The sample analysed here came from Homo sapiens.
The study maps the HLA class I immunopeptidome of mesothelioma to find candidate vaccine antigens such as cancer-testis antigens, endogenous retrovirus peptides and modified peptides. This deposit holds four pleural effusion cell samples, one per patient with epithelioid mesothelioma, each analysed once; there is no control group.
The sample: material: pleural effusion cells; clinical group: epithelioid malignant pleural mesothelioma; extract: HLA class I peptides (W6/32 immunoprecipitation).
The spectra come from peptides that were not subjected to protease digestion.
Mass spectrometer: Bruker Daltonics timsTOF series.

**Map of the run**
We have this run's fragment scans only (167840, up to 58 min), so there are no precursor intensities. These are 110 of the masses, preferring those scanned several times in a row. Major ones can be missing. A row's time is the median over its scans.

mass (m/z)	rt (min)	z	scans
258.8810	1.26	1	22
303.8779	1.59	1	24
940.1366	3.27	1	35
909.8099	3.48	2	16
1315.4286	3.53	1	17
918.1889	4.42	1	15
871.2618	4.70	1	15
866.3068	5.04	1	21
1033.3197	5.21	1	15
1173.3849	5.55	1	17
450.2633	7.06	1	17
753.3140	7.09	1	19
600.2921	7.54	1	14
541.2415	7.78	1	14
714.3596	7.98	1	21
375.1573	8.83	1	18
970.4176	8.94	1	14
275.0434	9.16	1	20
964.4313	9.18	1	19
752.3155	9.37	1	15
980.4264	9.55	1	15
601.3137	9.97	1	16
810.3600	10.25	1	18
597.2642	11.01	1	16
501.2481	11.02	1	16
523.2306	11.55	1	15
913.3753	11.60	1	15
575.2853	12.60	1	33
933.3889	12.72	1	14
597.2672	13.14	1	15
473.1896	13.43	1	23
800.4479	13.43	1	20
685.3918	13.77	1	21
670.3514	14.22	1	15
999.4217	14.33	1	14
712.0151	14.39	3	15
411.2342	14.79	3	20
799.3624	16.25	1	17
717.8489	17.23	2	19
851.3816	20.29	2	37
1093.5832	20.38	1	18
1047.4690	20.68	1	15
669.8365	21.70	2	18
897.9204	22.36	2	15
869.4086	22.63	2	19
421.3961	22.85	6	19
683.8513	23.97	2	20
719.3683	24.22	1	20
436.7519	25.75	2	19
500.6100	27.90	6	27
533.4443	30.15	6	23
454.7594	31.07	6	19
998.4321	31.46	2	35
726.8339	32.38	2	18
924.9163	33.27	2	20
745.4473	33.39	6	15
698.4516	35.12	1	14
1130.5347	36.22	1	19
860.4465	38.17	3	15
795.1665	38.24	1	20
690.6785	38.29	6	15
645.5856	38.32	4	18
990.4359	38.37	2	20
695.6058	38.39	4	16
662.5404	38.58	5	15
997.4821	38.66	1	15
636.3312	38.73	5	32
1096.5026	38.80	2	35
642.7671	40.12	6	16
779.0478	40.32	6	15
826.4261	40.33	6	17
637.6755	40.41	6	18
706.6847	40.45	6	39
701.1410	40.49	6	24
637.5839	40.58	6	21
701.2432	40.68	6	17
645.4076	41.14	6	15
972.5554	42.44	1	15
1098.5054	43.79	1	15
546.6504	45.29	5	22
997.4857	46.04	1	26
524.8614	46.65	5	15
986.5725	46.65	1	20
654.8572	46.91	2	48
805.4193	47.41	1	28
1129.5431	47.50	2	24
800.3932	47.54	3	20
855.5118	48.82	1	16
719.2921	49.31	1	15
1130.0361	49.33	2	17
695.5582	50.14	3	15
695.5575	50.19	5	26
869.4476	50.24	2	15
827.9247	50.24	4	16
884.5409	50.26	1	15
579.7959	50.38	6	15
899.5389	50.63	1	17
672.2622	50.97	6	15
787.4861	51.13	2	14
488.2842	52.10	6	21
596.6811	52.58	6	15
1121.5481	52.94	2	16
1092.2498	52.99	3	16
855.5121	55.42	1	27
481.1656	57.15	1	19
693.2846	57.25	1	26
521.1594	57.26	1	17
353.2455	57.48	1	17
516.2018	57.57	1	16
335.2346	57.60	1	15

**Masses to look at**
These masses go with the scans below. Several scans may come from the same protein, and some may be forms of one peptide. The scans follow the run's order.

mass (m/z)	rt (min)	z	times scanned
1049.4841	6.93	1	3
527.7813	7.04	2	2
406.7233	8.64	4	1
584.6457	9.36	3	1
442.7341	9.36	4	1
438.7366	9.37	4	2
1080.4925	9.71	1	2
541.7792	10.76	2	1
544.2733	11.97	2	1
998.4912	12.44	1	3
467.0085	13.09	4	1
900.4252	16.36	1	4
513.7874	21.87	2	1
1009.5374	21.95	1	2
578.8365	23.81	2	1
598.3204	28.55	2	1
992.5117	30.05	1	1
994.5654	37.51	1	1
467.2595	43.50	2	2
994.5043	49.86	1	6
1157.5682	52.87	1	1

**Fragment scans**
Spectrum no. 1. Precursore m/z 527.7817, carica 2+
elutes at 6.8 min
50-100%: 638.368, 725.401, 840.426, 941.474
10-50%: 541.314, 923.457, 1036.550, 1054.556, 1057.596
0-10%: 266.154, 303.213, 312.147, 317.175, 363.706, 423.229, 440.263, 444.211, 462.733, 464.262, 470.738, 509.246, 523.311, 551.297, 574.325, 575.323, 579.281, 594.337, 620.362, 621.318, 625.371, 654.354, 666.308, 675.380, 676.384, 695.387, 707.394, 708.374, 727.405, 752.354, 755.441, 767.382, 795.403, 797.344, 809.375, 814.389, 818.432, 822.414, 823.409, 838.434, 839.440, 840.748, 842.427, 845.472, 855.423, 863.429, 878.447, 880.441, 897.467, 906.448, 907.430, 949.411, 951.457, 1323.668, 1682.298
Peaks accounted for:
303.213 y2 +KR
440.263 y3 +H
541.314 y4 +T
638.368 y5 +P
725.401 y6 +S
840.426 y7 +D
941.474 y8 +T
752.354 b7
880.441 b8 +K
523.311 y4-H2O
620.362 y5-H2O
707.394 y6-H2O
708.374 y6-NH3
822.414 y7-H2O
823.409 y7-NH3
923.457 y8-H2O
462.733 y8-NH3++
312.147 b3-H2O
863.429 b8-NH3
1054.556 parent
266.154 internal HK
464.262 internal PTHK
Likeliest peptide: ITDSPTHKR (high)

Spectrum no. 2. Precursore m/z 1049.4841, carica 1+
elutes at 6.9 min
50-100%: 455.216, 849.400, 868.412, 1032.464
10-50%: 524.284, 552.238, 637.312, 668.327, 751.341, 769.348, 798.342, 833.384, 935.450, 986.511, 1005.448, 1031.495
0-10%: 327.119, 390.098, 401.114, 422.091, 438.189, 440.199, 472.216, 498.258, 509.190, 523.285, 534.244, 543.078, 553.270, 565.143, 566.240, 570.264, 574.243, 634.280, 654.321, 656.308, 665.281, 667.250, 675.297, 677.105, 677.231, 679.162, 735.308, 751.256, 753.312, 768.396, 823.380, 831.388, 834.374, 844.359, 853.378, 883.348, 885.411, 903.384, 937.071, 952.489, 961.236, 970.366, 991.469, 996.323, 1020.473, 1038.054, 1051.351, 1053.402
Peaks accounted for:
523.285 y4
637.312 y5 +N
849.400 y7 +PD
769.348 b7
868.412 b8 +V
735.308 y6-NH3
831.388 y7-H2O
509.190 b5-H2O
751.341 b7-H2O
1031.495 parent-H2O
1032.464 parent-NH3
455.216 internal PDNK
472.216 internal DNKN
668.327 internal PDNKNV
Likeliest peptide: AEPDNKNVY (high)

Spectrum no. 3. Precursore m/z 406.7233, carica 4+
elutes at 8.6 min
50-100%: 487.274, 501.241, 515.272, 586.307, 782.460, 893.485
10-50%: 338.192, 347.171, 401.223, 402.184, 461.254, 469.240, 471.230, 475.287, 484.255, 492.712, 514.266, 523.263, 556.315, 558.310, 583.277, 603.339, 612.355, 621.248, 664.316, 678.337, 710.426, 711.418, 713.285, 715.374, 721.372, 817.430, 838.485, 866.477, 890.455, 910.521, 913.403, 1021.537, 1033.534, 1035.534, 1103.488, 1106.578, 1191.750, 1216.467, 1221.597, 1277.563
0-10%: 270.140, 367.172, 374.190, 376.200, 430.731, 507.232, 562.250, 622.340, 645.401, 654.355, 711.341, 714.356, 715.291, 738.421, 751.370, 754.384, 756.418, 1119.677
Peaks accounted for:
484.255 y4
612.355 y5 +K
711.418 y6 +V
782.460 y7 +A
910.521 y8 +Q
402.184 b3 +NRM
515.272 b4 +L
586.307 b5 +A
714.356 b6 +Q
893.485 y8-NH3
1021.537 y9-NH3
603.339 y11-NH3++
374.190 a3
487.274 a4
558.310 a5
401.223 internal RML
Likeliest peptide: NRMLAQQAVKRTAH (high)

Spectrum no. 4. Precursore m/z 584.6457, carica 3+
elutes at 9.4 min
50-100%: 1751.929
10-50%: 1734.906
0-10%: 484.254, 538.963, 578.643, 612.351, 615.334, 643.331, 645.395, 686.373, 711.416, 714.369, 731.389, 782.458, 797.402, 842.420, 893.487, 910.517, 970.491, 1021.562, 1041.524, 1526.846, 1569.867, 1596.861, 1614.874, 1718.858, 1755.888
Relative to scan 3, the neutral mass is about 128.05 Da heavier. Recurring here: scan 3's y4, y5, y6, y7 and y8. Shifted by that mass: scan 3's b4 to 643.331 (b6 here), b5 to 714.369 (b7 here), b6 to 842.420 (b8 here).
Peaks accounted for:
484.254 y4
612.351 y5 +K
711.416 y6 +V
782.458 y7 +A
910.517 y8 +Q
643.331 b6
714.369 b7 +A
842.420 b8 +Q
970.491 b9 +Q
1041.524 b10 +A
1596.861 b15
893.487 y8-NH3
1021.562 y9-NH3
615.334 a6
686.373 a7
578.643 parent-H2O+++
1751.929 parent
Likeliest peptide: AGNRMLAQQAVKRTAH (high)

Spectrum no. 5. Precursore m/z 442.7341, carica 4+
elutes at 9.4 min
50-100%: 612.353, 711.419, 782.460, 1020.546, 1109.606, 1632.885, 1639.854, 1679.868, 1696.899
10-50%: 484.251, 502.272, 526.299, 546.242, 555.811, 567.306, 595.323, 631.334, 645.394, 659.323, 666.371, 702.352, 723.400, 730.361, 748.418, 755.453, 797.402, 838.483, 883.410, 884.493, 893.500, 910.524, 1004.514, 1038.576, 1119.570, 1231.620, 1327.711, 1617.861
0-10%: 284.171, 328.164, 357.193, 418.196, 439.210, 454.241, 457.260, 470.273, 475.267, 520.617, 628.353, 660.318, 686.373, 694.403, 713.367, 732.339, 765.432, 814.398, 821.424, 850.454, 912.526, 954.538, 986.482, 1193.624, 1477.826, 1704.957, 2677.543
Compared with scan 4, this peptide measures about 15.99 Da heavier. Recurring here: scan 4's y4, y5, y6, y7 and y8. Shifted by that mass: that scan's b6 to 659.323, b7 to 730.361, b9 to 986.482.
Peaks accounted for:
328.164 y3 +TAH
484.251 y4 +R
612.353 y5 +K
711.419 y6 +V
782.460 y7 +A
910.524 y8 +Q
1038.576 y9 +Q
1109.606 y10 +A
457.260 y12+++ +M[Oxidation]L
1639.854 y14 +NR
1696.899 y15 +G
546.242 b5
659.323 b6 +L
730.361 b7 +A
986.482 b9 +QQ
595.323 y5-NH3
694.403 y6-NH3
765.432 y7-NH3
893.500 y8-NH3
1020.546 y9-H2O
1632.885 y15-CH4SO
1679.868 y15-NH3
666.371 b7-CH4SO
1477.826 b14-CH4SO
631.334 a6
660.318 b6 isotope
Likeliest peptide: AGNRM[Oxidation]LAQQAVKRTAH (high)

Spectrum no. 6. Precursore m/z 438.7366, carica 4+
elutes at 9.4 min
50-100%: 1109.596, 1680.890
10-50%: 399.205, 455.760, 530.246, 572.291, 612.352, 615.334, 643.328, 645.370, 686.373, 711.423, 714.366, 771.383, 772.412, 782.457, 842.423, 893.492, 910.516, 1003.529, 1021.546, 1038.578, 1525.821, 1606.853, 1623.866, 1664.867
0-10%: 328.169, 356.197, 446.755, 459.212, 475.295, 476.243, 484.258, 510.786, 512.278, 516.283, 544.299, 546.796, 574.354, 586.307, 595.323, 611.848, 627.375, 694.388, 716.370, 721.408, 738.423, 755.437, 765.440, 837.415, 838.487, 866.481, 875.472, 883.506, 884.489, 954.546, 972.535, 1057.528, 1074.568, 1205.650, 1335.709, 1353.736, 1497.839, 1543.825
The same neutral mass as scan 4, at another charge and at about the same time. The peaks in common include scan 4's b6, b7, b8, y4, y5, y6, y7 and y8.
Peaks accounted for:
484.258 y4
612.352 y5 +K
711.423 y6 +V
782.457 y7 +A
910.516 y8 +Q
455.760 y8++
1038.578 y9 +Q
1109.596 y10 +A
611.848 y11++ +L
1353.736 y12 +M
1623.866 y14 +NR
1680.890 y15 +G
399.205 b4
530.246 b5 +M
643.328 b6 +L
714.366 b7 +A
842.423 b8 +Q
1525.821 b14
595.323 y5-NH3
694.388 y6-NH3
765.440 y7-NH3
893.492 y8-NH3
446.755 y8-H2O++
1021.546 y9-NH3
510.786 y9-H2O++
546.796 y10-NH3++
1205.650 y11-NH3
1335.709 y12-H2O
1606.853 y14-NH3
615.334 a6
686.373 a7
1497.839 a14
328.169 internal GNR
459.212 internal GNRM
Likeliest peptide: AGNRMLAQQAVKRTAH (high)

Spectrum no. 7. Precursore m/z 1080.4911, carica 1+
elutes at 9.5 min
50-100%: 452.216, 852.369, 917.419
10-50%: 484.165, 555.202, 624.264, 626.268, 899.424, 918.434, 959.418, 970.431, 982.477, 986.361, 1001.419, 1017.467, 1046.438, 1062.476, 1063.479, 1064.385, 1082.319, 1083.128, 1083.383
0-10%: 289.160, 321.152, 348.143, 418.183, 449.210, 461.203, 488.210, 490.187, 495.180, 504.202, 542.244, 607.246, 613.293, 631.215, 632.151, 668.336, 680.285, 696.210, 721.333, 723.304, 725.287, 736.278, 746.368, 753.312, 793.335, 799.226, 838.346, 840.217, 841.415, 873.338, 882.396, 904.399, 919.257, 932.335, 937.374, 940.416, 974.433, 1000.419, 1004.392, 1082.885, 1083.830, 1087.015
Peaks accounted for:
452.216 y3 +NRY
624.264 y5 +GD
753.312 y6 +E
852.369 y7 +V
899.424 b8
607.246 y5-NH3
736.278 y6-NH3
725.287 b7-H2O
882.396 b8-NH3
1062.476 parent-H2O
1063.479 parent-NH3
Likeliest peptide: VEVEGDNRY (high)

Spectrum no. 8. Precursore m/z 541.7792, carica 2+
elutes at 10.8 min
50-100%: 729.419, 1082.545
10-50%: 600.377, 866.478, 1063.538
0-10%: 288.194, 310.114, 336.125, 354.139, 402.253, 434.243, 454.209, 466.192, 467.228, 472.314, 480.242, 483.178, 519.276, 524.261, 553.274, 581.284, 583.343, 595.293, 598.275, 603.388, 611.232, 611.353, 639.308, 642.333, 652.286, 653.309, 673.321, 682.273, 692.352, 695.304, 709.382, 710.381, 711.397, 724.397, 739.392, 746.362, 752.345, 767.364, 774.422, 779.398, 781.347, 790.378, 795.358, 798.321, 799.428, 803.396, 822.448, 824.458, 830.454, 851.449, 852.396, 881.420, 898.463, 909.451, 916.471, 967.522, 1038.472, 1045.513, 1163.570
Peaks accounted for:
472.314 y4
600.377 y5 +Q
729.419 y6 +E
866.478 y7 +H
967.522 y8 +T
354.139 b3 +DTH
483.178 b4 +E
611.232 b5 +Q
682.273 b6 +A
795.358 b7 +I
583.343 y5-NH3
711.397 y6-H2O
336.125 b3-H2O
767.364 a7
1082.545 parent
Likeliest peptide: DTHEQAILR (high)

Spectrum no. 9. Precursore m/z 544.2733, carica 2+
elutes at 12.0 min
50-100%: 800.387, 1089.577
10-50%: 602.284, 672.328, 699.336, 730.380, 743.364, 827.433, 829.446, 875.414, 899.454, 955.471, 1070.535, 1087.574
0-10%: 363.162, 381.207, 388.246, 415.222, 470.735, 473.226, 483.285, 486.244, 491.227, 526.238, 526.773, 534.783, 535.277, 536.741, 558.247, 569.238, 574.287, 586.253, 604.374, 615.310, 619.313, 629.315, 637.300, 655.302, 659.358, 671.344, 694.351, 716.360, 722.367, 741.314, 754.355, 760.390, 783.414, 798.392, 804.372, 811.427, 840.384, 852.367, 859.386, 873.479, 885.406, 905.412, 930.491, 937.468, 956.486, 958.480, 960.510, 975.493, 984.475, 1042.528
Peaks accounted for:
381.207 y3 +AYK
615.310 y5 +AY
672.328 y6 +G
743.364 y7 +A
800.387 y8 +G
899.454 y9 +V
473.226 b6
655.302 y6-NH3
363.162 internal AGAY
Likeliest peptide: STVGAGAYAYK (fairly high)
Likely interfering peptide: NRDEAIKQL/2 at m/z 543.80, with y3 388.246, b5 586.253, b6 699.336, b7 827.433

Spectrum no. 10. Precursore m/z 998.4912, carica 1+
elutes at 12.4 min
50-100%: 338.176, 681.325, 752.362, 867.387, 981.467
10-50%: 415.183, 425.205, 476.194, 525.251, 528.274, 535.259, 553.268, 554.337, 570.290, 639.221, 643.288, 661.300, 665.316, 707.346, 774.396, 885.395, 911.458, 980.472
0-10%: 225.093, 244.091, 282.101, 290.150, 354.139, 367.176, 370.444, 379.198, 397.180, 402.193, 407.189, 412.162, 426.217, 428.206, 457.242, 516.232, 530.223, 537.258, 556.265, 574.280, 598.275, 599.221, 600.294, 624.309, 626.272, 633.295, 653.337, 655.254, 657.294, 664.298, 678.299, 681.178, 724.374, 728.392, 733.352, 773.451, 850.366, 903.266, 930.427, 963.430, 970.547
Peaks accounted for:
574.280 y5
661.300 y6 +S
774.396 y7 +L
911.458 y8 +H
225.093 b2 +SH
338.176 b3 +L
425.205 b4 +S
553.268 b5 +Q
681.325 b6 +Q
752.362 b7 +A
867.387 b8 +D
428.206 y4-H2O
556.265 y5-H2O
643.288 y6-H2O
407.189 b4-H2O
535.259 b5-H2O
664.298 b6-NH3
850.366 b8-NH3
653.337 a6
724.374 a7
980.472 parent-H2O
981.467 parent-NH3
415.183 internal SQQA
457.242 internal LSQQ
Likeliest peptide: SHLSQQADL (high)

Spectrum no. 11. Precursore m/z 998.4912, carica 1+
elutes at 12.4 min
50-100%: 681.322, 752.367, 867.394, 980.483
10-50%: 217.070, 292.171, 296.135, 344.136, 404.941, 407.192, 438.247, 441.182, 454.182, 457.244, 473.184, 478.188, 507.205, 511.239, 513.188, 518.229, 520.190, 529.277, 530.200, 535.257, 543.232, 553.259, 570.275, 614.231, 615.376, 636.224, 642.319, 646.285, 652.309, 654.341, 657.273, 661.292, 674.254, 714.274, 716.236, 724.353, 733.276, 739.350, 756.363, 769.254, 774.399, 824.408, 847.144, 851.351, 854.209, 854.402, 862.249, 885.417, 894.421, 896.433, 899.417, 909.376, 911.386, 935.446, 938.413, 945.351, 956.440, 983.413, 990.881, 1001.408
The same precursor as scan 10 and at about the same time. The peaks in common include scan 10's b5, b6, b7, b8, y6 and y7.
Peaks accounted for:
661.292 y6
774.399 y7 +L
553.259 b5
681.322 b6 +Q
752.367 b7 +A
867.394 b8 +D
756.363 y7-H2O
894.421 y8-NH3
407.192 b4-H2O
535.257 b5-H2O
980.483 parent-H2O
457.244 internal LSQQ
Likeliest peptide: SHLSQQADL (high)

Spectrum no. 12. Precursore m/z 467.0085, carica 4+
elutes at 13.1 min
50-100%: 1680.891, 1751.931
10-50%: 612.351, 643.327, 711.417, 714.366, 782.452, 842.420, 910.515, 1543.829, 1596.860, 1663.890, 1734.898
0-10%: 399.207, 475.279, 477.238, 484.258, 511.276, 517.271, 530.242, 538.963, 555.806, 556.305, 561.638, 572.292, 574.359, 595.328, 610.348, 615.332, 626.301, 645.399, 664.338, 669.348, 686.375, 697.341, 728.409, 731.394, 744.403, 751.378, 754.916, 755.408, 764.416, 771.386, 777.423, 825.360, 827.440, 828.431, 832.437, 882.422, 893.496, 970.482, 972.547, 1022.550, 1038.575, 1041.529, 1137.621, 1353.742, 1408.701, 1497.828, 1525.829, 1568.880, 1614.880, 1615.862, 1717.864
Relative to scan 6, the neutral mass is about 113.09 Da heavier. Shared peaks include that scan's y4, y5, y6, y7, y8, y9, y12 and y15. Moved by the same mass: that scan's b5 to 643.327 (b6 here), b7 to 827.440 (b8 here).
Peaks accounted for:
484.258 y4
612.351 y5 +K
711.417 y6 +V
782.452 y7 +A
910.515 y8 +Q
1038.575 y9 +Q
1353.742 y12 +MLA
755.408 y13++ +R
1680.891 y15 +GN
1751.931 y16 +A
643.327 b6
827.440 b8 +LA
595.328 y5-NH3
893.496 y8-NH3
511.276 y9-NH3++
1663.890 y15-NH3
832.437 y15-NH3++
1734.898 y16-NH3
626.301 b6-NH3
615.332 a6
399.207 internal AGNR
Likeliest peptide: LAGNRMLAQQAVKRTAH (high)

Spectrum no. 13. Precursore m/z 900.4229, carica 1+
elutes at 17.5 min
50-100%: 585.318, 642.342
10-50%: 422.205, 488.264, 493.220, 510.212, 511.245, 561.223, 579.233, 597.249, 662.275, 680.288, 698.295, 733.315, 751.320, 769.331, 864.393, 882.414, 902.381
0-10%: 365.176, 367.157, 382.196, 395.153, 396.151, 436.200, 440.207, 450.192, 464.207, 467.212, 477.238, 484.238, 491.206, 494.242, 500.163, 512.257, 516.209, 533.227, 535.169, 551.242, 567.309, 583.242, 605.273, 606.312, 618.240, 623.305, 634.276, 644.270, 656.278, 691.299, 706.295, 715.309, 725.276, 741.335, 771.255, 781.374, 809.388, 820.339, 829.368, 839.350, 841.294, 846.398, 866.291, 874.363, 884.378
Peaks accounted for:
488.264 y5
585.318 y6 +P
642.342 y7 +G
510.212 b5
597.249 b6 +S
698.295 b7 +T
769.331 b8 +A
567.309 y6-H2O
395.153 b4-H2O
579.233 b6-H2O
680.288 b7-H2O
751.320 b8-H2O
741.335 a8
882.414 parent-H2O
396.151 b4-H2O isotope
Likeliest peptide: EEGPPSTAI (high)

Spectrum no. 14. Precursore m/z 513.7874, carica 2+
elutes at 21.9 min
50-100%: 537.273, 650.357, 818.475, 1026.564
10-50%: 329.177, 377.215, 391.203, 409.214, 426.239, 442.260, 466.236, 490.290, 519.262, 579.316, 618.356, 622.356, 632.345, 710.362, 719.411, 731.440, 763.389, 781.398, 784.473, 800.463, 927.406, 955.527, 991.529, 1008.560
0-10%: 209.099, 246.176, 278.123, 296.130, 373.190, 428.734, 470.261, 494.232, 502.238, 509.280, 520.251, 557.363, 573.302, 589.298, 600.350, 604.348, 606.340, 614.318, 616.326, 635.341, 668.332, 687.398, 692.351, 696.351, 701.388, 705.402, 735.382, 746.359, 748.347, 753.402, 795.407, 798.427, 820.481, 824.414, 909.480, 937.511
Peaks accounted for:
246.176 y2 +KV
377.215 y3 +M
490.290 y4 +I
618.356 y5 +Q
731.440 y6 +I
818.475 y7 +S
955.527 y8 +H
209.099 b2 +AH
296.130 b3 +S
409.214 b4 +I
537.273 b5 +Q
650.357 b6 +I
781.398 b7 +M
391.203 b7++
909.480 b8 +K
800.463 y7-H2O
937.511 y8-H2O
278.123 b3-H2O
519.262 b5-H2O
520.251 b5-NH3
632.345 b6-H2O
763.389 b7-H2O
509.280 a5
622.356 a6
753.402 a7
1026.564 parent
329.177 internal SIQ
373.190 internal QIM
442.260 internal SIQI
466.236 internal HSIQ
Likeliest peptide: AHSIQIMKV (high)

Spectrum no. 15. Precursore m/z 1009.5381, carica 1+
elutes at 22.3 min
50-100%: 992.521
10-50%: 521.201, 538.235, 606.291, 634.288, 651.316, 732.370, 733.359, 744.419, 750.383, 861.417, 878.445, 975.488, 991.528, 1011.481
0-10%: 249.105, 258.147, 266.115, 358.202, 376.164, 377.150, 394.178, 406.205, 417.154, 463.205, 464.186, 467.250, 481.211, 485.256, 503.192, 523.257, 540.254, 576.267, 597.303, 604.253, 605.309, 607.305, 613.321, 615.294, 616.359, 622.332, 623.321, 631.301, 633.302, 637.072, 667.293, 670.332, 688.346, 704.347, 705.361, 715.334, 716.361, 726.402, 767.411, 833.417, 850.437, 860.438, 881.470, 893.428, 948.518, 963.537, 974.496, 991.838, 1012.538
Peaks accounted for:
616.359 y6
744.419 y7 +Q
881.470 y8 +H
266.115 b2 +QH
394.178 b3 +Q
481.211 b4 +S
538.235 b5 +G
651.316 b6 +I
750.383 b7 +V
878.445 b8 +Q
726.402 y7-H2O
463.205 b4-H2O
464.186 b4-NH3
521.201 b5-NH3
633.302 b6-H2O
634.288 b6-NH3
732.370 b7-H2O
733.359 b7-NH3
860.438 b8-H2O
861.417 b8-NH3
623.321 a6
850.437 a8
991.528 parent-H2O
992.521 parent-NH3
258.147 internal SGI
Likeliest peptide: QHQSGIVQL (high)

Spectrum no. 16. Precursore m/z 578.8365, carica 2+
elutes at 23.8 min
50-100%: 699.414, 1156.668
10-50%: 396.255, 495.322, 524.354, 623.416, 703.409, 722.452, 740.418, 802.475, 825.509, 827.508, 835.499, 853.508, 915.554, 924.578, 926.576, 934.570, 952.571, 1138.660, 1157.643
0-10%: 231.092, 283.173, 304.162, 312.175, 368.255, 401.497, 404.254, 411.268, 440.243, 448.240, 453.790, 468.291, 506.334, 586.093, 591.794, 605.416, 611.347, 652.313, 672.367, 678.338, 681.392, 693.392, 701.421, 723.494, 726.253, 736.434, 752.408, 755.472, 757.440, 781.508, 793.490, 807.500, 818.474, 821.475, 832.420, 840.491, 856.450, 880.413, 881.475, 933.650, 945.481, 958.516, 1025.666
Peaks accounted for:
304.162 y2 +VW
699.414 y6
827.508 y7 +K
926.576 y8 +V
231.092 b2 +ET
740.418 b7
853.508 b8 +I
952.571 b9 +V
440.243 b4-H2O
835.499 b8-H2O
934.570 b9-H2O
825.509 a8
924.578 a9
1156.668 parent
283.173 internal KPG
396.255 internal PGKI
411.268 internal KPGK
495.322 internal PGKIV
Likeliest peptide: ETVKPGKIVW (high)
Likely interfering peptide: EIIVDIATKR/2 at m/z 579.34, with y3 404.254, y6 703.409, y7 802.475, y8 915.554

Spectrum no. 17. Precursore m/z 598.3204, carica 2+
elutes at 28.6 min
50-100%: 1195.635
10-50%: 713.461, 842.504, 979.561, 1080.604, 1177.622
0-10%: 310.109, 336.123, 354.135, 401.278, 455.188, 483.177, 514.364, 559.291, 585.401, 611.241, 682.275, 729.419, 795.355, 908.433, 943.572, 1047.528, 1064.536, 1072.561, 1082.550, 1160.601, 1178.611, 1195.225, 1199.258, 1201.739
Against scan 8, this peptide measures about 113.08 Da heavier. Shared peaks include scan 8's b3, b4, b5, b6 and b7. Moved by the same mass: scan 8's y4 to 585.401 (y5 here), y5 to 713.461 (y6 here), y6 to 842.504 (y7 here), y7 to 979.561 (y8 here), y8 to 1080.604 (y9 here).
Peaks accounted for:
401.278 y3 +LRL
514.364 y4 +I
585.401 y5 +A
713.461 y6 +Q
842.504 y7 +E
979.561 y8 +H
1080.604 y9 +T
354.135 b3 +DTH
483.177 b4 +E
611.241 b5 +Q
682.275 b6 +A
795.355 b7 +I
908.433 b8 +L
1064.536 b9 +R
336.123 b3-H2O
1047.528 b9-NH3
455.188 a4
1195.635 parent
Likeliest peptide: DTHEQAILRL (high)

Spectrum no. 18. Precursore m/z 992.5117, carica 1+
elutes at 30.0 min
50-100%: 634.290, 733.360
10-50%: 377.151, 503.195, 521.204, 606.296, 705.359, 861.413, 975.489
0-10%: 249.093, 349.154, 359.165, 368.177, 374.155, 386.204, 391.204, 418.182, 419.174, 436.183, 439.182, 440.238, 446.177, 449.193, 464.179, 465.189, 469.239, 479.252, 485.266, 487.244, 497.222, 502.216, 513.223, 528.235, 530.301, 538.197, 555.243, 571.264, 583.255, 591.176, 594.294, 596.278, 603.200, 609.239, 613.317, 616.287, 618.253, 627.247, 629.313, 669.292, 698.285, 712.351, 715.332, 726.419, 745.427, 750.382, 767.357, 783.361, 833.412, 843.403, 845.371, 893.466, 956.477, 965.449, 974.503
Relative to scan 15, this peptide measures about 17.03 Da lighter. Shifted by that mass: that scan's b2 to 249.093, b3 to 377.151, b4 to 464.179, b5 to 521.204, b6 to 634.290.
Peaks accounted for:
249.093 b2 +[Gln->pyro-Glu]-QH
377.151 b3 +Q
464.179 b4 +S
521.204 b5 +G
634.290 b6 +I
733.360 b7 +V
861.413 b8 +Q
726.419 y7-H2O
446.177 b4-H2O
503.195 b5-H2O
616.287 b6-H2O
715.332 b7-H2O
843.403 b8-H2O
349.154 a3
436.183 a4
606.296 a6
705.359 a7
833.412 a8
974.503 parent-H2O
975.489 parent-NH3
386.204 internal QSGI
465.189 b4 isotope
Likeliest peptide: [Gln->pyro-Glu]-QHQSGIVQL (high)

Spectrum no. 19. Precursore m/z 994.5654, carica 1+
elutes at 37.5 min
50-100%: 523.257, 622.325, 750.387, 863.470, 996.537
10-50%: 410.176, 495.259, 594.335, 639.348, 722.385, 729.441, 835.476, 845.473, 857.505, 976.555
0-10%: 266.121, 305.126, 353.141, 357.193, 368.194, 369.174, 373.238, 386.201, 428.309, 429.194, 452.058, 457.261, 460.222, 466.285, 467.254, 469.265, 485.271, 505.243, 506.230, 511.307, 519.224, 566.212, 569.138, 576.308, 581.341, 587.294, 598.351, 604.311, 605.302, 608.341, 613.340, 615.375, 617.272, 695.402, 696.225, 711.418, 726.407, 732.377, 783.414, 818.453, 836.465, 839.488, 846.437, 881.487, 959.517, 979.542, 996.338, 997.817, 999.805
Peaks accounted for:
373.238 y3 +QLL
729.441 y7
857.505 y8 +Q
266.121 b2 +HQ
410.176 b4 +SG
523.257 b5 +I
622.325 b6 +V
750.387 b7 +Q
863.470 b8 +L
711.418 y7-H2O
839.488 y8-H2O
505.243 b5-H2O
506.230 b5-NH3
604.311 b6-H2O
605.302 b6-NH3
732.377 b7-H2O
845.473 b8-H2O
846.437 b8-NH3
495.259 a5
594.335 a6
722.385 a7
835.476 a8
976.555 parent-H2O
386.201 internal QSGI
836.465 a8 isotope
Likeliest peptide: HQSGIVQLL (high)

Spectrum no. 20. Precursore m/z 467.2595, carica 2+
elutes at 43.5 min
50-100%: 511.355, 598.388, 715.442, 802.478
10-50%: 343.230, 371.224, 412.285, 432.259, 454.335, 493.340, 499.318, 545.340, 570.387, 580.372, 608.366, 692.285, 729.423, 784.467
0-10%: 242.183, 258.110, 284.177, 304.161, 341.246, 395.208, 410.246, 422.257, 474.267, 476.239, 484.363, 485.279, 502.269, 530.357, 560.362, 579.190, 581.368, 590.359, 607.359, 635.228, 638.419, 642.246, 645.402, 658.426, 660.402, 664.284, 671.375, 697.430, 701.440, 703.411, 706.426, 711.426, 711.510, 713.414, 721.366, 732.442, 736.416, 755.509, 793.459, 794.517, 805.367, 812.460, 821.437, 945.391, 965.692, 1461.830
Peaks accounted for:
304.161 y2 +VW
432.259 y3 +K
545.340 y4 +L
658.426 y5 +L
715.442 y6 +G
802.478 y7 +S
502.269 b5
729.423 b7 +KV
784.467 y7-H2O
711.426 b7-H2O
474.267 a5
701.440 a7
371.224 internal SGLL
412.285 internal GLLK
454.335 internal LLKV
Likeliest peptide: MSGLLKVW (high)

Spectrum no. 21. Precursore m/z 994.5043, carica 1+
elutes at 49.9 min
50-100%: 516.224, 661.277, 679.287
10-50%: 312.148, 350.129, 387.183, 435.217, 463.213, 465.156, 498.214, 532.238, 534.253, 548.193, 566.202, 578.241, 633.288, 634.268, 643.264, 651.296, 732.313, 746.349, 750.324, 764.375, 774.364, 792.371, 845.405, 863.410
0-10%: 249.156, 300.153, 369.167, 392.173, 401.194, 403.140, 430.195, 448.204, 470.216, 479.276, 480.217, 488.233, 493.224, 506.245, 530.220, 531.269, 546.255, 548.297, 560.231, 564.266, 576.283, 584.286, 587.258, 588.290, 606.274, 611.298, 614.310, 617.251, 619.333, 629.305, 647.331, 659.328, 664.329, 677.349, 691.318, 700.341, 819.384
Peaks accounted for:
479.276 y4
387.183 b4
516.224 b5 +E
679.287 b6 +Y
792.371 b7 +I
863.410 b8 +A
647.331 y6-H2O
498.214 b5-H2O
661.277 b6-H2O
774.364 b7-H2O
845.405 b8-H2O
488.233 a5
651.296 a6
764.375 a7
300.153 internal IGE
350.129 internal GEY
401.194 internal TIGE
463.213 internal IGEY
Likeliest peptide: DTIGEYIAL (high)

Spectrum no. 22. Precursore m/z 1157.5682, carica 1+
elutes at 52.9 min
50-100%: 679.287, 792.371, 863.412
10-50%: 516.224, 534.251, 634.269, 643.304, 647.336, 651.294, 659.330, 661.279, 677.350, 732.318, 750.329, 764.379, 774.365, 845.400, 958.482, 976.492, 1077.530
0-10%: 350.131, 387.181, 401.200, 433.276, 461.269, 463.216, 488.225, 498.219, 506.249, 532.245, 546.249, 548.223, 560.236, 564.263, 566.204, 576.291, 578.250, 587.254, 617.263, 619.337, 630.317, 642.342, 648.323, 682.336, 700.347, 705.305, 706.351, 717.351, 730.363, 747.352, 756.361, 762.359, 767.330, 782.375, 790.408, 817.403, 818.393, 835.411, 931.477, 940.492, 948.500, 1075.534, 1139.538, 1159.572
Relative to scan 21, the neutral mass is about 163.06 Da heavier. Shared peaks include that scan's b4, b5, b6, b7 and b8. Moved by the same mass: that scan's y4 to 642.342 (y5 here).
Peaks accounted for:
642.342 y5
387.181 b4
516.224 b5 +E
679.287 b6 +Y
792.371 b7 +I
863.412 b8 +A
976.492 b9 +L
461.269 y4-H2O
498.219 b5-H2O
661.279 b6-H2O
774.365 b7-H2O
845.400 b8-H2O
958.482 b9-H2O
488.225 a5
651.294 a6
764.379 a7
835.411 a8
948.500 a9
1139.538 parent-H2O
350.131 internal GEY
401.200 internal TIGE
463.216 internal IGEY
Likeliest peptide: DTIGEYIALY (high)

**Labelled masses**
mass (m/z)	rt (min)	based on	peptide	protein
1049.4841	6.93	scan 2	AEPDNKNVY	RPN2
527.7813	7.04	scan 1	ITDSPTHKR	HAPSTR1
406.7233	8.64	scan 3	NRMLAQQAVKRTAH	RPN2
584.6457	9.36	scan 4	AGNRMLAQQAVKRTAH	RPN2
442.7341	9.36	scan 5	AGNRM[Oxidation]LAQQAVKRTAH	RPN2
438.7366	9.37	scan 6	AGNRMLAQQAVKRTAH	RPN2
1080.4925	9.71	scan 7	VEVEGDNRY	RPN2
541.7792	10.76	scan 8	DTHEQAILR	RPN2
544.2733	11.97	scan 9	STVGAGAYAYK	AIFM1
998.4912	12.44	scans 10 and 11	SHLSQQADL	RPN2
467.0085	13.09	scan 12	LAGNRMLAQQAVKRTAH	RPN2
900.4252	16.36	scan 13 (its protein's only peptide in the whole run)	EEGPPSTAI	MAP1A (rests on one peptide)
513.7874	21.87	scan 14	AHSIQIMKV	RPL18A
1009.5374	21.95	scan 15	QHQSGIVQL	AAMP
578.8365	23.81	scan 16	ETVKPGKIVW	NOL8
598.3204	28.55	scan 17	DTHEQAILRL	RPN2
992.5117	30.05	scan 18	[Gln->pyro-Glu]-QHQSGIVQL	AAMP
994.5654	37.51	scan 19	HQSGIVQLL	AAMP
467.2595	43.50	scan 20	MSGLLKVW	AAMP
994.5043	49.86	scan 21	DTIGEYIAL	GOLGA2
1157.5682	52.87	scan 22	DTIGEYIALY	GOLGA2

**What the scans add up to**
- Scans 2, 3, 4, 5, 6, 7, 8, 10, 11, 12 and 17: 8 peptides of Dolichyl-diphosphooligosaccharide--protein glycosyltransferase subunit 2 (RPN2, P04844). These scans cover residues 169-177, 281-290, 350-358, 451-459 and 615-631 of its 631 residues.
- Scans 15, 18, 19 and 20: 3 peptides of Angio-associated migratory cell protein (AAMP, Q13685). These scans cover residues 154-161 and 356-365 of its 434 residues.
- Scans 21 and 22: 2 peptides of Golgin subfamily A member 2 (GOLGA2, Q08379). These scans cover residues 841-850 of its 1002 residues.